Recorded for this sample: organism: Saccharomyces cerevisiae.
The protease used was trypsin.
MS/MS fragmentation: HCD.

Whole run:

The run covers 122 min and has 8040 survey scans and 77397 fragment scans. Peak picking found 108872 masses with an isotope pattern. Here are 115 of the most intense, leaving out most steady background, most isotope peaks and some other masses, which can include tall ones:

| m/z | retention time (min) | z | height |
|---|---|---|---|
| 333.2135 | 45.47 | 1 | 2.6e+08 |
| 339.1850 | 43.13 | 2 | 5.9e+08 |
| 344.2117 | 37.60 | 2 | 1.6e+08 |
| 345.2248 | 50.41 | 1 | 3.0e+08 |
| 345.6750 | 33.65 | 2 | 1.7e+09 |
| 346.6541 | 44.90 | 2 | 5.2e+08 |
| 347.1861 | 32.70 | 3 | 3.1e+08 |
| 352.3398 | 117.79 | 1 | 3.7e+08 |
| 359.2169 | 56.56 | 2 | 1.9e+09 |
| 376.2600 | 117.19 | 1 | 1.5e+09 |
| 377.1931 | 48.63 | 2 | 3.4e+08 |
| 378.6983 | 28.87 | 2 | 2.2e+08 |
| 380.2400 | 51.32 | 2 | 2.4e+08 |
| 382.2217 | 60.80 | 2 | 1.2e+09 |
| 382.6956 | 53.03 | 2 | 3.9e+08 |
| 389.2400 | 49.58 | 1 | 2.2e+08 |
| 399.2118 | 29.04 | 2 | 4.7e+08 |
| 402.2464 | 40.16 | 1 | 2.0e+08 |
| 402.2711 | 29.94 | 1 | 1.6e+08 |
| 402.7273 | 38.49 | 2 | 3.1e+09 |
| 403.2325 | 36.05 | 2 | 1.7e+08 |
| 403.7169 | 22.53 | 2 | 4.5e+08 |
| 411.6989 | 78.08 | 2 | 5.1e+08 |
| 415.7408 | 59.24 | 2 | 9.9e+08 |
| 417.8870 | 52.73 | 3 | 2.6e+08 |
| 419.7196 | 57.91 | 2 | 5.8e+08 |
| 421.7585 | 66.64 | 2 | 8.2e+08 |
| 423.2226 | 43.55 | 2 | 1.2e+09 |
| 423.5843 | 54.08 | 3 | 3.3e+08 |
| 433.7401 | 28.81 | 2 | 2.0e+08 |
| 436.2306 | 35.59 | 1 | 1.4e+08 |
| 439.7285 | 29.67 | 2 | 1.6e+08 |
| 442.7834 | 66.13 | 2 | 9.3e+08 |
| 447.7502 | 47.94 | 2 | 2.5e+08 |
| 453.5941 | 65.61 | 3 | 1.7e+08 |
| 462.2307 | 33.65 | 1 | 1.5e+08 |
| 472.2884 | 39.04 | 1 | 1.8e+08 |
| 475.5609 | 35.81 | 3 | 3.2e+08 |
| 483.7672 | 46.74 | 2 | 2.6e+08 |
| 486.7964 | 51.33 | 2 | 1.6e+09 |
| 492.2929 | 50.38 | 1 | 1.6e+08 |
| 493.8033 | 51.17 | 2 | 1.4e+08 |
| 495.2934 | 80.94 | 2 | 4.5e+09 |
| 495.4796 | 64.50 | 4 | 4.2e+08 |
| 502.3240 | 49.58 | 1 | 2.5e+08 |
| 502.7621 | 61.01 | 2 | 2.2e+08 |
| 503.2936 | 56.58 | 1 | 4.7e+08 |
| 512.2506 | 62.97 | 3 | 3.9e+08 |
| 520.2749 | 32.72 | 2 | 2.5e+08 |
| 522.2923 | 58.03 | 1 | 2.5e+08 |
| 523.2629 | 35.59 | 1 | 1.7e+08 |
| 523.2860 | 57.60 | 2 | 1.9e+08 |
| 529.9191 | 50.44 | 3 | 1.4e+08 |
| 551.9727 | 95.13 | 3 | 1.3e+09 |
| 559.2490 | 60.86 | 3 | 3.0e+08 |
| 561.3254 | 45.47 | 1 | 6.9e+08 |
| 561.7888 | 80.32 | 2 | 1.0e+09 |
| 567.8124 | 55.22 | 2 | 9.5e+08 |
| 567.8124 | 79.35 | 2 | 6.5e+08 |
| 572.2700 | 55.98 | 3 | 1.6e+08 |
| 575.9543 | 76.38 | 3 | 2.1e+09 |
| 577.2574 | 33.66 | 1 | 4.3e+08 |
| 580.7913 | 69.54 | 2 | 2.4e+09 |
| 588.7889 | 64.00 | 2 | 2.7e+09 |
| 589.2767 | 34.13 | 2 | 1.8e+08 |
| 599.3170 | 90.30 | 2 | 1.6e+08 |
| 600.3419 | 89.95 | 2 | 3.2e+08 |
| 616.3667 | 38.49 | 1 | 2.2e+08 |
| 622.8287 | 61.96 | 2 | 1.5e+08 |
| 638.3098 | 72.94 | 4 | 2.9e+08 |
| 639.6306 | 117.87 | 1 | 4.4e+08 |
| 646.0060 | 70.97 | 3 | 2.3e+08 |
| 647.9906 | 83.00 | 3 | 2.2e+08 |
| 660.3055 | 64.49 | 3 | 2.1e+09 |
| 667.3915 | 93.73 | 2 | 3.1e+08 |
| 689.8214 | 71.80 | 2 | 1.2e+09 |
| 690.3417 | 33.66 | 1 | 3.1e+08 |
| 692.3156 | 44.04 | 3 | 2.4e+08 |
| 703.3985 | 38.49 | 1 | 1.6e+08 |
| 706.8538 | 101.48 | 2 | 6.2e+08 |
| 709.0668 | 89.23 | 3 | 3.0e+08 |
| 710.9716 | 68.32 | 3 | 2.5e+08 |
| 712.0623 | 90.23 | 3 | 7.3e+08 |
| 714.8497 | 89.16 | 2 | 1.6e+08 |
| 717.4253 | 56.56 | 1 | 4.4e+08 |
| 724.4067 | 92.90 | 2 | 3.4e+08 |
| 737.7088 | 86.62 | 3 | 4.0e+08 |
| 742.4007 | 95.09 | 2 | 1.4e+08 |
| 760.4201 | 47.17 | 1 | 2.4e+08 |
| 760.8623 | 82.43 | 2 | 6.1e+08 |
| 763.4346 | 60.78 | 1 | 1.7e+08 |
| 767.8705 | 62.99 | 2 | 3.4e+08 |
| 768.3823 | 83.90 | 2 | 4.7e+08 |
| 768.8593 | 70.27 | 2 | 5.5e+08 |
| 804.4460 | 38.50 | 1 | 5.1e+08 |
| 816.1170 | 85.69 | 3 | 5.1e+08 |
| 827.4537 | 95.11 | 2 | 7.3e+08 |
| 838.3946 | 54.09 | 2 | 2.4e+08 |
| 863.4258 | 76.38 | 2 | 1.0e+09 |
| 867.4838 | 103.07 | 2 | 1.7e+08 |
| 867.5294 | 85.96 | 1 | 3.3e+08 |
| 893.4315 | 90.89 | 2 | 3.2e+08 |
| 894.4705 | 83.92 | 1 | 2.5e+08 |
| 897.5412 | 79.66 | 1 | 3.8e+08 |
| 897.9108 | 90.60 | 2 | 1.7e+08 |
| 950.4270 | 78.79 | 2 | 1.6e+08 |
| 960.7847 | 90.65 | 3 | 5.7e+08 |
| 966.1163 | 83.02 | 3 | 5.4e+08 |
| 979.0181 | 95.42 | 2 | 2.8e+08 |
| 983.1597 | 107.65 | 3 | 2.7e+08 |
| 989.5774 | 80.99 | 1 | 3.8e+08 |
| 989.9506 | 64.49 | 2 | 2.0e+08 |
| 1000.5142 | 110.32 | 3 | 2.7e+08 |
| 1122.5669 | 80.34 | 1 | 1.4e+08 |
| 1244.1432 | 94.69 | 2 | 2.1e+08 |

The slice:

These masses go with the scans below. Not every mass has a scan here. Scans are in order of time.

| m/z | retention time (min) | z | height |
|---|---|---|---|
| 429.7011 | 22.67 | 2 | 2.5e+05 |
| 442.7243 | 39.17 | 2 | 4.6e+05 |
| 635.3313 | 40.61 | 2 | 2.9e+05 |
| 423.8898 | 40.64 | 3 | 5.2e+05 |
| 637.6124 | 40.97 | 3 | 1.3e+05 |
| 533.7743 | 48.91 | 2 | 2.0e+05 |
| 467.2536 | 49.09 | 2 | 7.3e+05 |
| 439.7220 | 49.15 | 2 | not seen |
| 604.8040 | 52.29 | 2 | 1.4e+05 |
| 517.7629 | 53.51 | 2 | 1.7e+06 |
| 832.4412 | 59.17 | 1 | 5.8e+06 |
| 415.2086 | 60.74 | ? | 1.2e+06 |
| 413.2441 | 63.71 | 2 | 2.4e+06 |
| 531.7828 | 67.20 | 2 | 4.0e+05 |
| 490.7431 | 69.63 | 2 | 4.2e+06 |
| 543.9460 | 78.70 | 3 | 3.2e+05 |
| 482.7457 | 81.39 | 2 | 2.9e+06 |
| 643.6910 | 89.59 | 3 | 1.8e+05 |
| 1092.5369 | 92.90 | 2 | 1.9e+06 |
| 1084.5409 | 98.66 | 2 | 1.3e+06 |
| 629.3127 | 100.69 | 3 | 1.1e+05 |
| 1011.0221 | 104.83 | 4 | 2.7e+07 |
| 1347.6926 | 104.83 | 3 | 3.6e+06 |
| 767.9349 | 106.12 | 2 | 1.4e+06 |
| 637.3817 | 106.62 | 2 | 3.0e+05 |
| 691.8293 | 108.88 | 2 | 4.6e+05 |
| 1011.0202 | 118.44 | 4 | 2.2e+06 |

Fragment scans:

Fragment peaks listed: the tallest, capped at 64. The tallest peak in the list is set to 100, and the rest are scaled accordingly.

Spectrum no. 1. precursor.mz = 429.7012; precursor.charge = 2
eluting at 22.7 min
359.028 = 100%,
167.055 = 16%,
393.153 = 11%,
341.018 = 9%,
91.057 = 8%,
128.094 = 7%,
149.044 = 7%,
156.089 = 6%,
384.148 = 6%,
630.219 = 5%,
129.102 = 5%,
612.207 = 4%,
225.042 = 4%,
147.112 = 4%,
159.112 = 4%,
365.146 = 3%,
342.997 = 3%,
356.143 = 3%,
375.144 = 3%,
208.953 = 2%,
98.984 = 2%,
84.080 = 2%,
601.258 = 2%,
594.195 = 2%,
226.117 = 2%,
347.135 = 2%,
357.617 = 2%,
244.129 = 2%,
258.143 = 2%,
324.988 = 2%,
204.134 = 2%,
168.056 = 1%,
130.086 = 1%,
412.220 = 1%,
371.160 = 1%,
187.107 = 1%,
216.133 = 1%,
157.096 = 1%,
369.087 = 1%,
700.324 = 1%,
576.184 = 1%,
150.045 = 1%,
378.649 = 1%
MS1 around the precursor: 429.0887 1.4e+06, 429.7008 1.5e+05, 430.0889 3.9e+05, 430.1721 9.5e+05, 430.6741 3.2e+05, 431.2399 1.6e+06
Candidate: GTVSHDDK (90%)
Fragment ions: y1 +K (147.112); y5 (601.258); y6 +V (700.324); b3 +GTV (258.143); y1-H2O (129.102); y1-NH3 (130.086); y2-H2O (244.129); K-NH3 immonium (84.080)

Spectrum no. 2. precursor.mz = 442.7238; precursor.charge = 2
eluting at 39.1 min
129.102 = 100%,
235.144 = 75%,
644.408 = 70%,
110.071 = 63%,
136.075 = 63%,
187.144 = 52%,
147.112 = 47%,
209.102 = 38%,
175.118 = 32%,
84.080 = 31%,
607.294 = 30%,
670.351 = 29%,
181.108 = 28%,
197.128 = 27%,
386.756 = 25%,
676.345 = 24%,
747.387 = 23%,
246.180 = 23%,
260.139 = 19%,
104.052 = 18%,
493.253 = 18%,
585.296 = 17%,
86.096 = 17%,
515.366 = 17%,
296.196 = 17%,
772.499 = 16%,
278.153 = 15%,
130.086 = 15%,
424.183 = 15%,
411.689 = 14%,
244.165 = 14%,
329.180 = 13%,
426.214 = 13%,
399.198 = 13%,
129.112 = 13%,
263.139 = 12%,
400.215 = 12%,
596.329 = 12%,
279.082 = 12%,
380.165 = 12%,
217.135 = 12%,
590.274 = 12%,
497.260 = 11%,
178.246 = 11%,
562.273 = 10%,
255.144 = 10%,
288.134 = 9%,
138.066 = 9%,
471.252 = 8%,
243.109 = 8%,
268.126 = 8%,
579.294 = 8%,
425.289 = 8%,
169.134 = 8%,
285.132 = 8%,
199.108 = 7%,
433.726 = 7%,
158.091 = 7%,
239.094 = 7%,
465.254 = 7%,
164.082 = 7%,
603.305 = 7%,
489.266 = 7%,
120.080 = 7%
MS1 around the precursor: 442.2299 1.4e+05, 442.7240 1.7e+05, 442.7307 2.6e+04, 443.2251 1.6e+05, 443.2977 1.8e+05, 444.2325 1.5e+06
Candidate: HAGNLNMK (99%)
Fragment ions: y1 +K (147.112); y2 +M (278.153); y6 (676.345); y7 +A (747.387); b2 +HA (209.102); b4 +GN (380.165); b5 +L (493.253); b6 +N (607.294); y1-H2O (129.102); y1-NH3 (130.086); b6-NH3 (590.274); a2 (181.108); a5 (465.254); int AGN (243.109); int GNLN (399.198); K-NH3 immonium (84.080); L/I immonium (86.096); M immonium (104.052); H immonium (110.071)

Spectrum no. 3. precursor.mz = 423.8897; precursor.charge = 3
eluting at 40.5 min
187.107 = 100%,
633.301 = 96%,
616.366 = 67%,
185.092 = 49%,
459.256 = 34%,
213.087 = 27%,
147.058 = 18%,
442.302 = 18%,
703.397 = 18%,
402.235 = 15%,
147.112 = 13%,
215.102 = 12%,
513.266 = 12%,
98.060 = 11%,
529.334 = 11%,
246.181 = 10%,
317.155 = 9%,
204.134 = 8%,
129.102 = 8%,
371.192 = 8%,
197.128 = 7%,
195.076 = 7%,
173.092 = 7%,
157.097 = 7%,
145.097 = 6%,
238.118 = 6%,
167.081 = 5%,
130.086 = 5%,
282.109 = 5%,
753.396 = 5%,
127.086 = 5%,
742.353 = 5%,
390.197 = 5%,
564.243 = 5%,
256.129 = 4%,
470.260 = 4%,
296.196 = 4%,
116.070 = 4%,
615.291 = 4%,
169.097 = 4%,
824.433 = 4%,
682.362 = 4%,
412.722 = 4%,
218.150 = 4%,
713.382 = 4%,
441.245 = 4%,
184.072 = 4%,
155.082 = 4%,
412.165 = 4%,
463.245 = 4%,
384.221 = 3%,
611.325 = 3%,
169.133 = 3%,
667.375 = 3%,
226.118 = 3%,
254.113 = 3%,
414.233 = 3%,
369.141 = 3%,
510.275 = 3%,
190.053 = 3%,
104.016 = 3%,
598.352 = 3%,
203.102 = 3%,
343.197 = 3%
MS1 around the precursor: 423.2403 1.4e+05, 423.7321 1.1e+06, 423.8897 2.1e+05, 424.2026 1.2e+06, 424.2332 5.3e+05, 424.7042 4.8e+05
Candidate: ATATTAAATHTPR (90%)
Fragment ions: y4 (510.275); y5 +T (611.325); y6 +A (682.362); y7 +A (753.396); y8 +A (824.433); y8^2 (412.722); y9^2 +T (463.245); b2 +AT (173.092); b2-H2O (155.082); b3-H2O (226.118); a2 (145.097)

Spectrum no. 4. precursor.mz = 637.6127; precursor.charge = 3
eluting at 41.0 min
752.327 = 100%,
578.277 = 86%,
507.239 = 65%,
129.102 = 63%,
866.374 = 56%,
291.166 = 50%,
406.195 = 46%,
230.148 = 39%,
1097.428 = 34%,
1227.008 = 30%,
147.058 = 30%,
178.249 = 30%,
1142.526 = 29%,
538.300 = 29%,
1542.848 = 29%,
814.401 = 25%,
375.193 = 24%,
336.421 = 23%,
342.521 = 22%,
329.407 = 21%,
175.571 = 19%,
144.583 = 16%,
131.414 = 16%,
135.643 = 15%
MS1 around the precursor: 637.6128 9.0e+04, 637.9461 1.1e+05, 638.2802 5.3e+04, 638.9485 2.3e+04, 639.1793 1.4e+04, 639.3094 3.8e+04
Candidate: KTPTQEEGC[+71.0371]NC[+71.0371]ATDSGK (90%)
Fragment ions: y3 +SGK (291.166); y4 +D (406.195); y5 +T (507.239); y6 +A (578.277); y7 +C[+71.0371] (752.327); y8 +N (866.374); y10 +GC[+71.0371] (1097.428); b2 +KT (230.148); b7 (814.401); y1-H2O (129.102); b5-H2O (538.300)

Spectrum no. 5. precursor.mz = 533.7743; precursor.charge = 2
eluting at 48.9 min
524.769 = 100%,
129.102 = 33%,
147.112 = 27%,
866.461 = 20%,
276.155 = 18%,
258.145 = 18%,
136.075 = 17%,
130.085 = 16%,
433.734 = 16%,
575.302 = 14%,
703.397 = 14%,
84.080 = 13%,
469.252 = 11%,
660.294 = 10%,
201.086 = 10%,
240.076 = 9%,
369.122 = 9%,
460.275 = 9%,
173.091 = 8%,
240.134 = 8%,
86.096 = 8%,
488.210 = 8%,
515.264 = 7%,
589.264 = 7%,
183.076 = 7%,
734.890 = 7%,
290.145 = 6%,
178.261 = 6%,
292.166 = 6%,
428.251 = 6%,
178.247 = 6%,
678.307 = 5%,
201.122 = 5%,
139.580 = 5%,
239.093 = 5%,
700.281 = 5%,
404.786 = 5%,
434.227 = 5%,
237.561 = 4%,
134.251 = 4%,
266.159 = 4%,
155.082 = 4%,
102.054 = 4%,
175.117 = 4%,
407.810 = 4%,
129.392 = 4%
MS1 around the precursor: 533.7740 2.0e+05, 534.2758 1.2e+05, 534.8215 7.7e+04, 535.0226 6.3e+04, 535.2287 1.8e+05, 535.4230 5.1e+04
Candidate: EAYKDAIEK (99%)
Fragment ions: y1 +K (147.112); y2 +E (276.155); y4 +AI (460.275); y5 +D (575.302); y6 +K (703.397); y7 +Y (866.461); y7^2 (433.734); y8^2 +A (469.252); b2 +EA (201.086); b6 (678.307); y1-H2O (129.102); y1-NH3 (130.085); y2-H2O (258.145); b2-H2O (183.076); b5-H2O (589.264); b6-H2O (660.294); a1 (102.054); a2 (173.091); prec-H2O^2 (524.769); int YK (292.166); int KDAI (428.251); K-NH3 immonium (84.080); L/I immonium (86.096); Y immonium (136.075)

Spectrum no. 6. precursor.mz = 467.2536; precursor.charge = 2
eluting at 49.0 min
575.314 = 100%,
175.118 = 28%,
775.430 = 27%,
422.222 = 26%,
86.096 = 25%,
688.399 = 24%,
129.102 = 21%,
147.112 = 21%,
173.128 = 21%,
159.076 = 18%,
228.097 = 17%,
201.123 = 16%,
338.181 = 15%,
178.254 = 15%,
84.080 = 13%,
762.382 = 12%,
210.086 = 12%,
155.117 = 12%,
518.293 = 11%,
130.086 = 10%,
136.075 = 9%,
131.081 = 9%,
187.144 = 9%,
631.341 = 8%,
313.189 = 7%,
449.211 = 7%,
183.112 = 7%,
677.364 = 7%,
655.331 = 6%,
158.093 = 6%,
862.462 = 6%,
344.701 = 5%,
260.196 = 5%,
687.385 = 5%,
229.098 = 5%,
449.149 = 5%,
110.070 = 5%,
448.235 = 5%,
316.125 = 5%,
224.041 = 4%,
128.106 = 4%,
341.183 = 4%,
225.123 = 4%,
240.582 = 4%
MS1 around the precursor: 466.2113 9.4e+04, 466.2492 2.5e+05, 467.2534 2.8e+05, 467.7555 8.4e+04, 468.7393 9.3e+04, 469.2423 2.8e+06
Candidate: ASSIGGNSIK (99%)
Fragment ions: y1 +K (147.112); y2 +I (260.196); y5 +GNS (518.293); y6 +G (575.314); y7 +I (688.399); y7^2 (344.701); y8 +S (775.430); y9 +S (862.462); b2 +AS (159.076); y1-H2O (129.102); y1-NH3 (130.086); b3-H2O (228.097); b4-H2O (341.183); a2 (131.081); int SI-CO (173.128); int SI-H2O (183.112); int SI (201.123); int GGNS (316.125); K-NH3 immonium (84.080); L/I immonium (86.096)

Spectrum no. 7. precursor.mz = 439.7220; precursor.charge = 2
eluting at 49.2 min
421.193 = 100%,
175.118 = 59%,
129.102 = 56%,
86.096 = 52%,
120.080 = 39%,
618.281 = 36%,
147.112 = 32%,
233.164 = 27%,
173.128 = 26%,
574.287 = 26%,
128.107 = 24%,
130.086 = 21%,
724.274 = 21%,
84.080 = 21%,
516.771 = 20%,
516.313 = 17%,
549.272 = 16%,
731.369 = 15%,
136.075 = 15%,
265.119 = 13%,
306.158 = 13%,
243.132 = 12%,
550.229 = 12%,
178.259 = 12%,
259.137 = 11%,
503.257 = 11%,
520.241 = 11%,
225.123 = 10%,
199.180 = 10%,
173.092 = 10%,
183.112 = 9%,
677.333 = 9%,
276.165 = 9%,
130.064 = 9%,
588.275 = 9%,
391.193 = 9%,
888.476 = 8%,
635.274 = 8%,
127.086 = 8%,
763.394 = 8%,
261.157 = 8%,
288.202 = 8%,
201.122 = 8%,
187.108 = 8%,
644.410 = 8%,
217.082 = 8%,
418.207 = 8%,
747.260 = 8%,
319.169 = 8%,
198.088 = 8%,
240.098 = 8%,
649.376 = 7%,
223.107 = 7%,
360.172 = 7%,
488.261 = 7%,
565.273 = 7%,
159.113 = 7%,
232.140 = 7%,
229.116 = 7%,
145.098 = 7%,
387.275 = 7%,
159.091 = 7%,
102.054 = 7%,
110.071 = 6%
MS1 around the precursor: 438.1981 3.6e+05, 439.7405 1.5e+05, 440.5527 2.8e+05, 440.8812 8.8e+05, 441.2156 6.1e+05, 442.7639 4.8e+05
Candidate: FLDNQNK (95%)
Fragment ions: y1 +K (147.112); y4 +NQN (503.257); y6 +LD (731.369); b2 +FL (261.157); b5 +DNQ (618.281); y1-H2O (129.102); y1-NH3 (130.086); a2 (233.164); K-NH3 immonium (84.080); L/I immonium (86.096); F immonium (120.080)

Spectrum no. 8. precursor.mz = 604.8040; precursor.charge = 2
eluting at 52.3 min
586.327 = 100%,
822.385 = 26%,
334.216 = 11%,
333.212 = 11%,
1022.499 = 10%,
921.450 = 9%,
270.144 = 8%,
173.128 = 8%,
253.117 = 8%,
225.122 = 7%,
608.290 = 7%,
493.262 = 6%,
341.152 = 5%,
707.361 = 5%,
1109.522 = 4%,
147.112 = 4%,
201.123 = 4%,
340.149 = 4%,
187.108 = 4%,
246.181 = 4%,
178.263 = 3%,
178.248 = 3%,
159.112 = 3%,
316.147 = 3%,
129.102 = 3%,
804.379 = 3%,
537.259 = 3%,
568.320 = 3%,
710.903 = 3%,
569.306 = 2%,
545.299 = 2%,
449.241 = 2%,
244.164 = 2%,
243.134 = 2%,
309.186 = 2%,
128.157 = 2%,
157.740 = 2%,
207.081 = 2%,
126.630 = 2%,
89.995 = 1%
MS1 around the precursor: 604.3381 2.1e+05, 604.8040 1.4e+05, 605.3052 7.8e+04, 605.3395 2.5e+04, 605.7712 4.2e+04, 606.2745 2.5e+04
Candidate: VSTVDVDGTTSK (99%)
Fragment ions: y1 +K (147.112); y5 (493.262); y6 +D (608.290); y7 +V (707.361); y8 +D (822.385); y9 +V (921.450); y10 +T (1022.499); y11 +S (1109.522); b2 +VS (187.108); y1-H2O (129.102); y8-H2O (804.379); b3-H2O (270.144); a2 (159.112)

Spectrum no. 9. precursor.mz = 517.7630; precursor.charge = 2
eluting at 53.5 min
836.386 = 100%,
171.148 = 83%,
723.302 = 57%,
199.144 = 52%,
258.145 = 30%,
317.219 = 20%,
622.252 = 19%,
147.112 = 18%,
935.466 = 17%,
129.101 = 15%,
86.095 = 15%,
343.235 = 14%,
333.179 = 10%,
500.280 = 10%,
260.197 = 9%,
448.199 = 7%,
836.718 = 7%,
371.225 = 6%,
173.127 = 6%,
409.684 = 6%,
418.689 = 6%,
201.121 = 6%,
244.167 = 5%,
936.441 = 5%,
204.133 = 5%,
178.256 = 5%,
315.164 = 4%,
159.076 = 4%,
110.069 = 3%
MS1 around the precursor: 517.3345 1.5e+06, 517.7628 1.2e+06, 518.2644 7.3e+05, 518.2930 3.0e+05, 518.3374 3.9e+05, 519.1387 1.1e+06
Candidate: VVITC[+71.0371]DEGK (90%)
Fragment ions: y1 +K (147.112); y2 +G (204.133); y3 +E (333.179); y4 +D (448.199); y5 +C[+71.0371] (622.252); y6 +T (723.302); y7 +I (836.386); y7^2 (418.689); y8 +V (935.466); b2 +VV (199.144); y1-H2O (129.101); y3-H2O (315.164); y7-H2O^2 (409.684); a2 (171.148); L/I immonium (86.095)

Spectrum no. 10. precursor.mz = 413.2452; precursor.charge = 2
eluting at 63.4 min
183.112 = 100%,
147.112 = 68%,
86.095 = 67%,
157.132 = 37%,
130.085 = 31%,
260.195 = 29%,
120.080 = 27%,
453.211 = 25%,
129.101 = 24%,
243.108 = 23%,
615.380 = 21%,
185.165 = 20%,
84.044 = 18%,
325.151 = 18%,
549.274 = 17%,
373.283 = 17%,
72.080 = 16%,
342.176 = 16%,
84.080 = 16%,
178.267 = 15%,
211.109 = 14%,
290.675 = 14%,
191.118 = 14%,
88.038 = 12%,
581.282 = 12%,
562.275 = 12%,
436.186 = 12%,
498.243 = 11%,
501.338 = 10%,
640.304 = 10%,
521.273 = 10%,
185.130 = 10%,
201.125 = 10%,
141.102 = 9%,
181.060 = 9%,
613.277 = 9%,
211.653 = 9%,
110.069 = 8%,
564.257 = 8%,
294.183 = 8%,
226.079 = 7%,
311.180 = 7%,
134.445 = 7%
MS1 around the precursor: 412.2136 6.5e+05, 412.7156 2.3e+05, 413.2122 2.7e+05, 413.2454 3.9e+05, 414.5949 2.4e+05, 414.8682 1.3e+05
Candidate: [+42.0106]-APNQILK (85%) or another sequence or form (15%)
Fragment ions: y1 +K (147.112); y2 +L (260.195); y3 +I (373.283); y4 +Q (501.338); y5 +N (615.380); b2 +[+42.0106]-AP (211.109); b3 +N (325.151); b4 +Q (453.211); y1-H2O (129.101); y1-NH3 (130.085); b4-NH3 (436.186); b5-NH3 (549.274); a2 (183.112); int NQ (243.108); Q-NH3 immonium (84.044); K-NH3 immonium (84.080); L/I immonium (86.095)

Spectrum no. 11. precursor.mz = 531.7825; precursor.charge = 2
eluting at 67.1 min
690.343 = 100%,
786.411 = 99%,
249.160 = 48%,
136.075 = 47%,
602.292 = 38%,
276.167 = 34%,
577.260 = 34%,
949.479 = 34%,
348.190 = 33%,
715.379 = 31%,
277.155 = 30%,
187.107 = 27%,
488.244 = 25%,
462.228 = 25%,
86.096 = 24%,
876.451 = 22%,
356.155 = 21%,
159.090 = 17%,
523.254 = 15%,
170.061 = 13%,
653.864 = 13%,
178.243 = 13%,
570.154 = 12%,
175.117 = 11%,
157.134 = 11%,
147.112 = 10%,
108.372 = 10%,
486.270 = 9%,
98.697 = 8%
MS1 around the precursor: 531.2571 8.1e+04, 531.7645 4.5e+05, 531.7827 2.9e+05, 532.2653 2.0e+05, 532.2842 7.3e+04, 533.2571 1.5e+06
Candidate: IYAINPDTR (99%)
Fragment ions: y1 +R (175.117); y2 +T (276.167); y4 +PD (488.244); y5 +N (602.292); y6 +I (715.379); y7 +A (786.411); y8 +Y (949.479); b2 +IY (277.155); b3 +A (348.190); a2 (249.160); L/I immonium (86.096); Y immonium (136.075)

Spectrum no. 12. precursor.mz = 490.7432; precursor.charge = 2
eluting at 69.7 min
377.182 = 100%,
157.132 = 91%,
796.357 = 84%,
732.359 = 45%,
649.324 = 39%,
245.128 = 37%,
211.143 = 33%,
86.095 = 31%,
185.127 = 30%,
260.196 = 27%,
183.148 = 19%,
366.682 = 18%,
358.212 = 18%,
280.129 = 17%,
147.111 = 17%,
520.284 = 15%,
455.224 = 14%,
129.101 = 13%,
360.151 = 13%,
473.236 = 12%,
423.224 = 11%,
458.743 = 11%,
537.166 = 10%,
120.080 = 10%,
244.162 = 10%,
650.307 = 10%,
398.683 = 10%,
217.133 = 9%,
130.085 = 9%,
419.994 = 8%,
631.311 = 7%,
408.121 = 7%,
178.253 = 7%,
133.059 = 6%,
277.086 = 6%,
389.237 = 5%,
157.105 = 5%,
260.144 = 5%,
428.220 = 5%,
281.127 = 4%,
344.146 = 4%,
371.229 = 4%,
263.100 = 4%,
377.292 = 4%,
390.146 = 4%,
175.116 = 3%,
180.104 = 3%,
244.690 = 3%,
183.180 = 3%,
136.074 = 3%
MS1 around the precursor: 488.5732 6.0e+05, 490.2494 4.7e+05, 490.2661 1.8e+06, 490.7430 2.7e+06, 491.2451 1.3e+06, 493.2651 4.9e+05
Candidate: ALM[+15.9949]EMELK (99%)
Fragment ions: y1 +K (147.111); y2 +L (260.196); y3 +E (389.237); y4 +M (520.284); y5 +E (649.324); y6 +M[+15.9949] (796.357); y6^2 (398.683); y7^2 +L (455.224); b2 +AL (185.127); y1-H2O (129.101); y1-NH3 (130.085); y3-H2O (371.229); y5-H2O (631.311); y6-CH4SO (732.359); y6-CH4SO^2 (366.682); y7-CH4SO^2 (423.224); a2 (157.132); prec-CH4SO^2 (458.743); int M[+15.9949]E (277.086); int M[+15.9949]EME (537.166); L/I immonium (86.095)

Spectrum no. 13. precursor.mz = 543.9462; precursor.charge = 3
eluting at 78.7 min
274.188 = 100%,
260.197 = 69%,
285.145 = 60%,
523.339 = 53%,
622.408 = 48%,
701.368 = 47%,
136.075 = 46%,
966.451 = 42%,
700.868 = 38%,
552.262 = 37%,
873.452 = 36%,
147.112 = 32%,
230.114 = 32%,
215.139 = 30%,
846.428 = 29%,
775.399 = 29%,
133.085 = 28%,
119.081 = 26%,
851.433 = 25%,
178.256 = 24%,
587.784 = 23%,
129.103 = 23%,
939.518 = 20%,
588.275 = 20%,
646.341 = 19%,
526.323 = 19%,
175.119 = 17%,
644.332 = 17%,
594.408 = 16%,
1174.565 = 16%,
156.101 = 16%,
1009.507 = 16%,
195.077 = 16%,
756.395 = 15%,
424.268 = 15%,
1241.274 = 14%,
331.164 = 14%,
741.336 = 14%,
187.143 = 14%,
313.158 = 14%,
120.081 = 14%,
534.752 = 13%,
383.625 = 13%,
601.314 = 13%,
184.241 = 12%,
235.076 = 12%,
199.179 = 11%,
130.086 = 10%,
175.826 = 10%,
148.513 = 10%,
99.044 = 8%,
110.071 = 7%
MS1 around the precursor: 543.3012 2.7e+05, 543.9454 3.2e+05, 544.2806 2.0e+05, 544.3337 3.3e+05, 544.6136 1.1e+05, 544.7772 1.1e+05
Candidate: TQLIAHDSEVFDVR (99%)
Fragment ions: y1 +R (175.119); y2 +V (274.188); y7 (851.433); y8 +D (966.451); y9^2 +H (552.262); y10 +A (1174.565); y10^2 (587.784); y11^2 +I (644.332); y12^2 +L (700.868); b2 +TQ (230.114); y13-NH3^2 (756.395); H immonium (110.071); F immonium (120.081); y12^2 13C (701.368)

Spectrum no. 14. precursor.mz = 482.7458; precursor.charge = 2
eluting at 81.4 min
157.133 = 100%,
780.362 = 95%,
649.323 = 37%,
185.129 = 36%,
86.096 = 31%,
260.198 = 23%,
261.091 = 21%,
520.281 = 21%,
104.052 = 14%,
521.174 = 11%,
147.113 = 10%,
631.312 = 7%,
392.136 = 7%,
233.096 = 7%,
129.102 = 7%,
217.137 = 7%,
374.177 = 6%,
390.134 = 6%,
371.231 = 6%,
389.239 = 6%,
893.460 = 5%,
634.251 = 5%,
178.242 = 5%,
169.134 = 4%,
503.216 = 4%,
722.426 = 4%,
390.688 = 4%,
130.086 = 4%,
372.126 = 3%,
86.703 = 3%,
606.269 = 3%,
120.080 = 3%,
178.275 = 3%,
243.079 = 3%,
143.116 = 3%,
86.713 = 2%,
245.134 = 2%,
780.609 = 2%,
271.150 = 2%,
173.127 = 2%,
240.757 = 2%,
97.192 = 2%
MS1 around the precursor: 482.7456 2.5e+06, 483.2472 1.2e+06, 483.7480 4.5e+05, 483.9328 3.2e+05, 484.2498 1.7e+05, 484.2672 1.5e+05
Relative to scan 12, the neutral mass is about 15.99 Da lighter. Recurring here: that scan's b2, y1, y2, y3, y4 and y5. Moved by the same mass, divided by the ion's charge: that scan's y6 to 780.362, y6^2 to 390.688.
Candidate: ALMEMELK (99%)
Fragment ions: y1 +K (147.113); y2 +L (260.198); y3 +E (389.239); y4 +M (520.281); y5 +E (649.323); y6 +M (780.362); y6^2 (390.688); y7 +L (893.460); b2 +AL (185.129); y1-H2O (129.102); y1-NH3 (130.086); y3-H2O (371.231); y5-H2O (631.312); a2 (157.133); int LM-CO (217.137); int ME-CO (233.096); int ME-H2O (243.079); int LM (245.134); int ME (261.091); int EME-H2O (372.126); int LME (374.177); int EME (390.134); int EMEL (503.216); int MEME (521.174); L/I immonium (86.096); M immonium (104.052)

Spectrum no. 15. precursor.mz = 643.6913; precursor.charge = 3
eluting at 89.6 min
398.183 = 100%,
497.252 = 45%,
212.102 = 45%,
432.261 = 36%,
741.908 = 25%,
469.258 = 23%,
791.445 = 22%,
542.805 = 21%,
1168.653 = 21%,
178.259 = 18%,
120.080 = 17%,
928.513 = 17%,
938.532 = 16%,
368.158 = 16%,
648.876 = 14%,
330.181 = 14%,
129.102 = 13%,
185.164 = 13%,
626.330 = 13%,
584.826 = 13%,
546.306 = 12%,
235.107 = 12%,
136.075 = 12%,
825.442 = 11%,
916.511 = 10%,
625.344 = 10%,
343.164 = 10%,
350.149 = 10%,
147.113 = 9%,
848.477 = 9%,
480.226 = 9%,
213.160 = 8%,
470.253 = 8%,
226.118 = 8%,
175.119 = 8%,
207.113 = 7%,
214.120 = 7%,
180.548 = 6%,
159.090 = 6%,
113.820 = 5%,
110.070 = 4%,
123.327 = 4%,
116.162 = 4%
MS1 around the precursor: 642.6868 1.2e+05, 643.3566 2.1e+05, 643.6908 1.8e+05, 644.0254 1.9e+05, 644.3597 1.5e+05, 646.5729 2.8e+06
Candidate: FSIVADKPLFHLVNNSK (90%)
Fragment ions: y1 +K (147.113); y10 (1168.653); y10^2 (584.826); y11^2 +K (648.876); y13^2 +AD (741.908); b2 +FS (235.107); b14^2 (791.445); b15^2 +N (848.477); y1-H2O (129.102); b3-H2O (330.181); a2 (207.113); H immonium (110.070); F immonium (120.080)

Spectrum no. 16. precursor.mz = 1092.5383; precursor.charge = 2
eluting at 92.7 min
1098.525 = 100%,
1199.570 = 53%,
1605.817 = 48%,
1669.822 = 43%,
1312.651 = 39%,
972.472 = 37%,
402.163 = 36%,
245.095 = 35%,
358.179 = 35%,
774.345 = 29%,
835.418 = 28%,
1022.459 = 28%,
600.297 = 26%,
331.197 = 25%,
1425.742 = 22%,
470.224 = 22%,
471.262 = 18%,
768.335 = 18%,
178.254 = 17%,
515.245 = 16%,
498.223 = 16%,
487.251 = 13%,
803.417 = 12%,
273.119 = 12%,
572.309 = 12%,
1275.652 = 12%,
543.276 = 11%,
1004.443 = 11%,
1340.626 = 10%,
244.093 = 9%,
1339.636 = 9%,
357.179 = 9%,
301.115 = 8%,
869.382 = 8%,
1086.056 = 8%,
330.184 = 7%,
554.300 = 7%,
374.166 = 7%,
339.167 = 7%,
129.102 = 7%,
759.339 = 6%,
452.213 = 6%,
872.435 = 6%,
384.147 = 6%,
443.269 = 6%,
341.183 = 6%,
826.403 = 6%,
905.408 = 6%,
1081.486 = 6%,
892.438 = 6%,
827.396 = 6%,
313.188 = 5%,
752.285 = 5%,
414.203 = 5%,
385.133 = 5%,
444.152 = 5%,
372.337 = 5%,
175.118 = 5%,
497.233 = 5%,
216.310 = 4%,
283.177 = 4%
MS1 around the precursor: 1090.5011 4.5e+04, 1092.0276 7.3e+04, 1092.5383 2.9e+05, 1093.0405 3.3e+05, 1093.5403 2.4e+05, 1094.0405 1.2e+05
Candidate: TGNELPM[+15.9949]ILTPNIC[+71.0371]GPDPSK (45%) or TGNELPM[+15.9949]ILTPNLC[+71.0371]GPDPSK (45%)
Fragment ions, taking the likeliest candidate: y3 +PSK (331.197); y5 +PD (543.276); y6 +G (600.297); y7 +C[+71.0371] (774.345); y10 +PNI (1098.525); y11 +T (1199.570); y12 +L (1312.651); y13 +I (1425.742); y15 +PM[+15.9949] (1669.822); y15^2 (835.418); b3 +TGN (273.119); b4 +E (402.163); b5 +L (515.245); b7 +PM[+15.9949] (759.339); y1-H2O (129.102); y3-H2O (313.188); y15-CH4SO^2 (803.417); y15-H2O^2 (826.403); b4-H2O (384.147); b4-NH3 (385.133); b5-H2O (497.233); b5-NH3 (498.223); a4 (374.166); a5 (487.251); int NE (244.093); int PM[+15.9949] (245.095); int GNE (301.115); int NEL-H2O (339.167); int NEL (357.179); int LPM[+15.9949] (358.179); int C[+71.0371]GPD (444.152); int LPM[+15.9949]I (471.262); int PM[+15.9949]ILT (572.309)

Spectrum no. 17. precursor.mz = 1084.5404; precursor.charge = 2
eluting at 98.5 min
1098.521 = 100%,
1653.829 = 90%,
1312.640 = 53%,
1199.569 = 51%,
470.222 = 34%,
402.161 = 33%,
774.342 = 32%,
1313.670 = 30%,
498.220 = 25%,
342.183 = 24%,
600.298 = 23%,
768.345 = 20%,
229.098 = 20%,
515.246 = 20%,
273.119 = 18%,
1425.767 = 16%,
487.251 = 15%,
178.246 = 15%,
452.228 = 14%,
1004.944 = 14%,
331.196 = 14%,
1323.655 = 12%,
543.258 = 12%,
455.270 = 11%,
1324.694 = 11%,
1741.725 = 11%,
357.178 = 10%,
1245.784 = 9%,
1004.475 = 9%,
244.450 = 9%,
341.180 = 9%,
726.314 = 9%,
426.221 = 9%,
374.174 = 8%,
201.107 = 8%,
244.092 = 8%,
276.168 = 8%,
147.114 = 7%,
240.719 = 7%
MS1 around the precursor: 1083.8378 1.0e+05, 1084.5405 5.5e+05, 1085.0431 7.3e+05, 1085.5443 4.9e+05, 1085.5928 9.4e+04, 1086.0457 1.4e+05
Candidate: TGNELPMILTPNIC[+71.0371]GPDPSK (45%) or TGNELPMILTPNLC[+71.0371]GPDPSK (45%)
Fragment ions, taking the likeliest candidate: y1 +K (147.114); y3 +PS (331.196); y6 +GPD (600.298); y7 +C[+71.0371] (774.342); y10 +PNI (1098.521); y11 +T (1199.569); y12 +L (1312.640); y15 +PMI (1653.829); b3 +TGN (273.119); b4 +E (402.161); b5 +L (515.246); b5-NH3 (498.220); b7-NH3 (726.314); a5 (487.251); int PM-CO (201.107); int PM (229.098); int NE (244.092); int LPM (342.183); int NEL (357.178); int LPMI (455.270)

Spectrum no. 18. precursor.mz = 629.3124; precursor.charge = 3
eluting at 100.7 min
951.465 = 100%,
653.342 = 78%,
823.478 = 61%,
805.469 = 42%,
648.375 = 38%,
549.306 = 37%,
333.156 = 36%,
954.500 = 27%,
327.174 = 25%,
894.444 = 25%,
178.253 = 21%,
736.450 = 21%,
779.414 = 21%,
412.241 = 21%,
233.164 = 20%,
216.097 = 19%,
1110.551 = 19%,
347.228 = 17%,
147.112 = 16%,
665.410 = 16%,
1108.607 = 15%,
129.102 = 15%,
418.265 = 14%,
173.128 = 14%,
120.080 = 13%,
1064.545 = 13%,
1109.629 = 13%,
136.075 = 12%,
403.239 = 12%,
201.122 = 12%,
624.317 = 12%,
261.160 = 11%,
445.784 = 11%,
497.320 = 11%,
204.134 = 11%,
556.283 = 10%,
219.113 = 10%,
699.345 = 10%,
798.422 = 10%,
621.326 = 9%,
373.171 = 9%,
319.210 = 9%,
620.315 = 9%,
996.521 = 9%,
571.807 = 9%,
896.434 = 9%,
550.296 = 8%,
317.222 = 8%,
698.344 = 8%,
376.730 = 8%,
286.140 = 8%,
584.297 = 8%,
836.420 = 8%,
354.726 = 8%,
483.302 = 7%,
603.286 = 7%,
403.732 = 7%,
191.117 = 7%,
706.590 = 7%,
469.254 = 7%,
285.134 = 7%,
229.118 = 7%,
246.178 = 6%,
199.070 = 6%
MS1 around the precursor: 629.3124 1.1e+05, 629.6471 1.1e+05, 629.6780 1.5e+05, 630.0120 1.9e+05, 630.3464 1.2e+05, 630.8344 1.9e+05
Candidate: TNYLFHNETLPSFFR (99%)
Fragment ions: y3 +FFR (469.254); y4 +S (556.283); y5 +P (653.342); y5^2 (327.174); y8 +ETL (996.521); y9 +N (1110.551); y10^2 +H (624.317); b2 +TN (216.097); b2-NH3 (199.070); F immonium (120.080); Y immonium (136.075)

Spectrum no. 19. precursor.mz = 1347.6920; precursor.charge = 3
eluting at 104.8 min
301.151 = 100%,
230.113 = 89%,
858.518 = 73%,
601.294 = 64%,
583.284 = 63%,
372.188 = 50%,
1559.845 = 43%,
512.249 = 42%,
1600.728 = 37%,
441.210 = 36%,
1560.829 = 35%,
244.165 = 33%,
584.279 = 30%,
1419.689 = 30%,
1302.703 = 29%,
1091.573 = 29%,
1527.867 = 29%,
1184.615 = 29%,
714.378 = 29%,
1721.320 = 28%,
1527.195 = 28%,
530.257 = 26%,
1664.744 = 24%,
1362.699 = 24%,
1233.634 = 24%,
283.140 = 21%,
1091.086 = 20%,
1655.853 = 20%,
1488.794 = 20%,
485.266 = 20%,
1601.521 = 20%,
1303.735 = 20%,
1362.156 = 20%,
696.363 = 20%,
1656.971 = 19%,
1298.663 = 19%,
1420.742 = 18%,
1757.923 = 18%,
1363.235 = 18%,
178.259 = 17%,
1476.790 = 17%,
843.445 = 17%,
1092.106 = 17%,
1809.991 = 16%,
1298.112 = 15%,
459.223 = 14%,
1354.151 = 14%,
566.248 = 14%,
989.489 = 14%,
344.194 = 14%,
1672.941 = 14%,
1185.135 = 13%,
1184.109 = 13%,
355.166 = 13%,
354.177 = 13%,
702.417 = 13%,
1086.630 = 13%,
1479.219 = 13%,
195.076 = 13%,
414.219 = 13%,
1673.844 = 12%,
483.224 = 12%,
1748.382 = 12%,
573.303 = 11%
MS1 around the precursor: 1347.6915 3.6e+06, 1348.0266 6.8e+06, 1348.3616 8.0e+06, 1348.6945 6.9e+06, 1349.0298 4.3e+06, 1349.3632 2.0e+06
Candidate: TQAASAAIQFTIDQEVADQAATHIASVSELDRPVYVPK (99%)
Fragment ions: y2 +PK (244.165); y6 (702.417); y7 +R (858.518); y9 +LD (1086.630); y11 +SE (1302.703); y13 +SV (1488.794); y14 +A (1559.845); y15 +I (1672.941); y16 +H (1809.991); y20^2 (1091.086); y22^2 +AD (1184.109); b2 +TQ (230.113); b3 +A (301.151); b4 +A (372.188); b5 +S (459.223); b6 +A (530.257); b7 +A (601.294); b8 +I (714.378); b3-H2O (283.140); b4-H2O (354.177); b4-NH3 (355.166); b5-H2O (441.210); b6-H2O (512.249); b7-H2O (583.284); b8-H2O (696.363); a4 (344.194); a7 (573.303); y22^2 13C (1184.615)

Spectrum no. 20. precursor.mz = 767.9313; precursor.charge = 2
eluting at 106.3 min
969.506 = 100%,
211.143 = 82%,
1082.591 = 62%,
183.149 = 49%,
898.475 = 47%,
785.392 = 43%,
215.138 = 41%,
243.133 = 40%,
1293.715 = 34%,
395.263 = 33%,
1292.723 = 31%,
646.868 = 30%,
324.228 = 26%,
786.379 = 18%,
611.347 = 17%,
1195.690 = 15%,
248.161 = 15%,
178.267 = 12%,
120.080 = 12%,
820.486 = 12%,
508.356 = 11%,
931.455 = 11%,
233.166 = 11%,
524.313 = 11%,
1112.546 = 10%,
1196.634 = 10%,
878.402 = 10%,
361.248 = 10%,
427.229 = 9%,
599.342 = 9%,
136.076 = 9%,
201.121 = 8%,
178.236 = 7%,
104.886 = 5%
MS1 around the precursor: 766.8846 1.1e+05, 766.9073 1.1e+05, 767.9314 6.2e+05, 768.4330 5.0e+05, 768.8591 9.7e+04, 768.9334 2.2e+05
Candidate: IEPLIAIC[+71.0371]SYITK (90%)
Fragment ions: y2 +TK (248.161); y3 +I (361.248); y4 +Y (524.313); y5 +S (611.347); y6 +C[+71.0371] (785.392); y7 +I (898.475); y8 +A (969.506); y9 +I (1082.591); y10 +L (1195.690); y11 +P (1292.723); y11^2 (646.868); b2 +IE (243.133); a2 (215.138); int PL-CO (183.149); int PL (211.143); int PLI (324.228); Y immonium (136.076); y11 13C (1293.715)

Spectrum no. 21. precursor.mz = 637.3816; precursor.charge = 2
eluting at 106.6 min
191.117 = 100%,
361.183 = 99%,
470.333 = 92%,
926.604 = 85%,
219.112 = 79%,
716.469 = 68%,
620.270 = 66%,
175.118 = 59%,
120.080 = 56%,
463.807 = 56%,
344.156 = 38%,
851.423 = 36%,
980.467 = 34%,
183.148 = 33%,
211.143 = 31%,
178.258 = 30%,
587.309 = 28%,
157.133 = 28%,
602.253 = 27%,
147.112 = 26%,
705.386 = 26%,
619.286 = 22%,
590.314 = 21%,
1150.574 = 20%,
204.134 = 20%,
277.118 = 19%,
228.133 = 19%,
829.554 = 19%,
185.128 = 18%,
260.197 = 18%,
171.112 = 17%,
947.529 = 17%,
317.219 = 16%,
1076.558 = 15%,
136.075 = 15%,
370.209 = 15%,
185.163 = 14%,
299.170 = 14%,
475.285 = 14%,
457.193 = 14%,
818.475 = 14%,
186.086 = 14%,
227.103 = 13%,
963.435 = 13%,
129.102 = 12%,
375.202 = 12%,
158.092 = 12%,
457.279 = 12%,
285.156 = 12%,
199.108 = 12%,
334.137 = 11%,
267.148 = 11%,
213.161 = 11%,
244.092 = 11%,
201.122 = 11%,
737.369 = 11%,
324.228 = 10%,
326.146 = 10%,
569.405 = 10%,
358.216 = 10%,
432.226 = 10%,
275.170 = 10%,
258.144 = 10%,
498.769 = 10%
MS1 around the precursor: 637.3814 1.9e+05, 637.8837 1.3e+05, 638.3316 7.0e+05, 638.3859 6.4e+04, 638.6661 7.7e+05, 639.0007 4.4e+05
Candidate: AFEPIFVPLIK (99%)
Fragment ions: y1 +K (147.112); y2 +I (260.197); y4 +PL (470.333); y5 +V (569.405); y6 +F (716.469); y7 +I (829.554); y8 +P (926.604); y8^2 (463.807); b2 +AF (219.112); y1-H2O (129.102); a2 (191.117); int PLI (324.228); int PIFV (457.279); F immonium (120.080)

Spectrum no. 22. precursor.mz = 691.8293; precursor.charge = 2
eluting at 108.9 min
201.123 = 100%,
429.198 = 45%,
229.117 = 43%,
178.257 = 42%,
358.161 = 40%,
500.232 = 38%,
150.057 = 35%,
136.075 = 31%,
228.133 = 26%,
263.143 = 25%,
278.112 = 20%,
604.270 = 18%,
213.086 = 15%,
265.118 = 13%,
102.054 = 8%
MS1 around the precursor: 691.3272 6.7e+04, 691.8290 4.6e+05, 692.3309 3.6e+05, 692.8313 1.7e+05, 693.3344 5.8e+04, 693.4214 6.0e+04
Candidate: DIEAALETYNLM (99%)
Fragment ions: y1 +M (150.057); y2 +L (263.143); b2 +DI (229.117); b3 +E (358.161); b4 +A (429.198); b5 +A (500.232); a2 (201.123); int NL (228.133); int TY (265.118); int YN (278.112); E immonium (102.054); Y immonium (136.075)

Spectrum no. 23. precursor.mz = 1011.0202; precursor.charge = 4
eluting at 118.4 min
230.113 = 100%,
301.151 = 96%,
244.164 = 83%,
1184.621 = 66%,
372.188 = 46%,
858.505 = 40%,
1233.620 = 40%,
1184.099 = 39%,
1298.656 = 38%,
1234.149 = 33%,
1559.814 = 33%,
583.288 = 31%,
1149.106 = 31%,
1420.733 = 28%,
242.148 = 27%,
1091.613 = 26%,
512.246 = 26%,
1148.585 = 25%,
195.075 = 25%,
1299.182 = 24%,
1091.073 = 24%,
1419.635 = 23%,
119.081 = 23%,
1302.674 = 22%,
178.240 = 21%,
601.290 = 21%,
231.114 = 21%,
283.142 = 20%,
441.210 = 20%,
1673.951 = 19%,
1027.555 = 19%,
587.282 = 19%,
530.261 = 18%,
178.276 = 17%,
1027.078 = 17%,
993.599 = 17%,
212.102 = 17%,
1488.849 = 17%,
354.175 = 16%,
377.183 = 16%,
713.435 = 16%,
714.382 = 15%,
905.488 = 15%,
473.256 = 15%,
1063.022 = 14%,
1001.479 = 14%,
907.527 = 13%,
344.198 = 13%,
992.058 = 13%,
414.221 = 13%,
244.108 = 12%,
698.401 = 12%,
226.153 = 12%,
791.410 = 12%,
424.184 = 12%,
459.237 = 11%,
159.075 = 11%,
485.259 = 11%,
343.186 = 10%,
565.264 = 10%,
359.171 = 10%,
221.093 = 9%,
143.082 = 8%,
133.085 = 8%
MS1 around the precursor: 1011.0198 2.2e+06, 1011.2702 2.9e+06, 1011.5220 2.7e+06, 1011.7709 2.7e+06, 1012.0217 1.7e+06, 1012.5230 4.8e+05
Same neutral mass as scan 19, in a different charge state, but 14 min later. Shared peaks include that scan's b6, b7, b8, y2, y7, y14, y20^2 and y22^2.
Candidate: TQAASAAIQFTIDQEVADQAATHIASVSELDRPVYVPK (90%)
Fragment ions: y2 +PK (244.164); y7 (858.505); y14 (1559.814); y16^2 +HI (905.488); y19^2 +AAT (1027.078); y20^2 +Q (1091.073); y21^2 +D (1148.585); y22^2 +A (1184.099); b2 +TQ (230.113); b3 +A (301.151); b4 +A (372.188); b6 +SA (530.261); b7 +A (601.290); b8 +I (714.382); b35^3 (1233.620); y2-H2O (226.153); b2-H2O (212.102); b3-H2O (283.142); b4-H2O (354.175); b5-H2O (441.210); b6-H2O (512.246); b7-H2O (583.288); int AA (143.082); int AS (159.075); int IQ (242.148); int QFT-H2O (359.171); int QFT (377.183)

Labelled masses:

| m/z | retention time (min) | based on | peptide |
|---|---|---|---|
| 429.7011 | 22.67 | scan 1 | GTVSHDDK |
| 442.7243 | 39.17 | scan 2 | HAGNLNMK |
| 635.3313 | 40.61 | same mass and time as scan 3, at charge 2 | ATATTAAATHTPR |
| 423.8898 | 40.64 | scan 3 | ATATTAAATHTPR |
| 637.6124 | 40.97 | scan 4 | KTPTQEEGC[+71.0371]NC[+71.0371]ATDSGK |
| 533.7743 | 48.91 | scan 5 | EAYKDAIEK |
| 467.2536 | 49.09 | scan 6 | ASSIGGNSIK |
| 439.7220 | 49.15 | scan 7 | FLDNQNK |
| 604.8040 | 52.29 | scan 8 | VSTVDVDGTTSK |
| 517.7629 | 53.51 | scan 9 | VVITC[+71.0371]DEGK |
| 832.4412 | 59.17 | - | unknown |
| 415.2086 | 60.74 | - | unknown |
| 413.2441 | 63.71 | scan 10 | [+42.0106]-APNQILK |
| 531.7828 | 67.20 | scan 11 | IYAINPDTR |
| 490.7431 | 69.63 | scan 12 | ALM[+15.9949]EMELK |
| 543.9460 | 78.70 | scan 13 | TQLIAHDSEVFDVR |
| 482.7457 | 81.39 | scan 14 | ALMEMELK |
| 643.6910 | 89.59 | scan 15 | FSIVADKPLFHLVNNSK |
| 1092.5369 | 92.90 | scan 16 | TGNELPM[+15.9949]ILTPNIC[+71.0371]GPDPSK (I or L uncertain) |
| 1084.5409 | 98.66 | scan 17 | TGNELPMILTPNIC[+71.0371]GPDPSK (I or L uncertain) |
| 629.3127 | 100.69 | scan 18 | TNYLFHNETLPSFFR |
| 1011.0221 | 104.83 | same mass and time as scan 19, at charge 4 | TQAASAAIQFTIDQEVADQAATHIASVSELDRPVYVPK |
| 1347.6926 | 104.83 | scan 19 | TQAASAAIQFTIDQEVADQAATHIASVSELDRPVYVPK |
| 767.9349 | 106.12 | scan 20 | IEPLIAIC[+71.0371]SYITK |
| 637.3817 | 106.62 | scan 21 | AFEPIFVPLIK |
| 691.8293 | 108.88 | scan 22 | DIEAALETYNLM |
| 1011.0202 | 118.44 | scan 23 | TQAASAAIQFTIDQEVADQAATHIASVSELDRPVYVPK |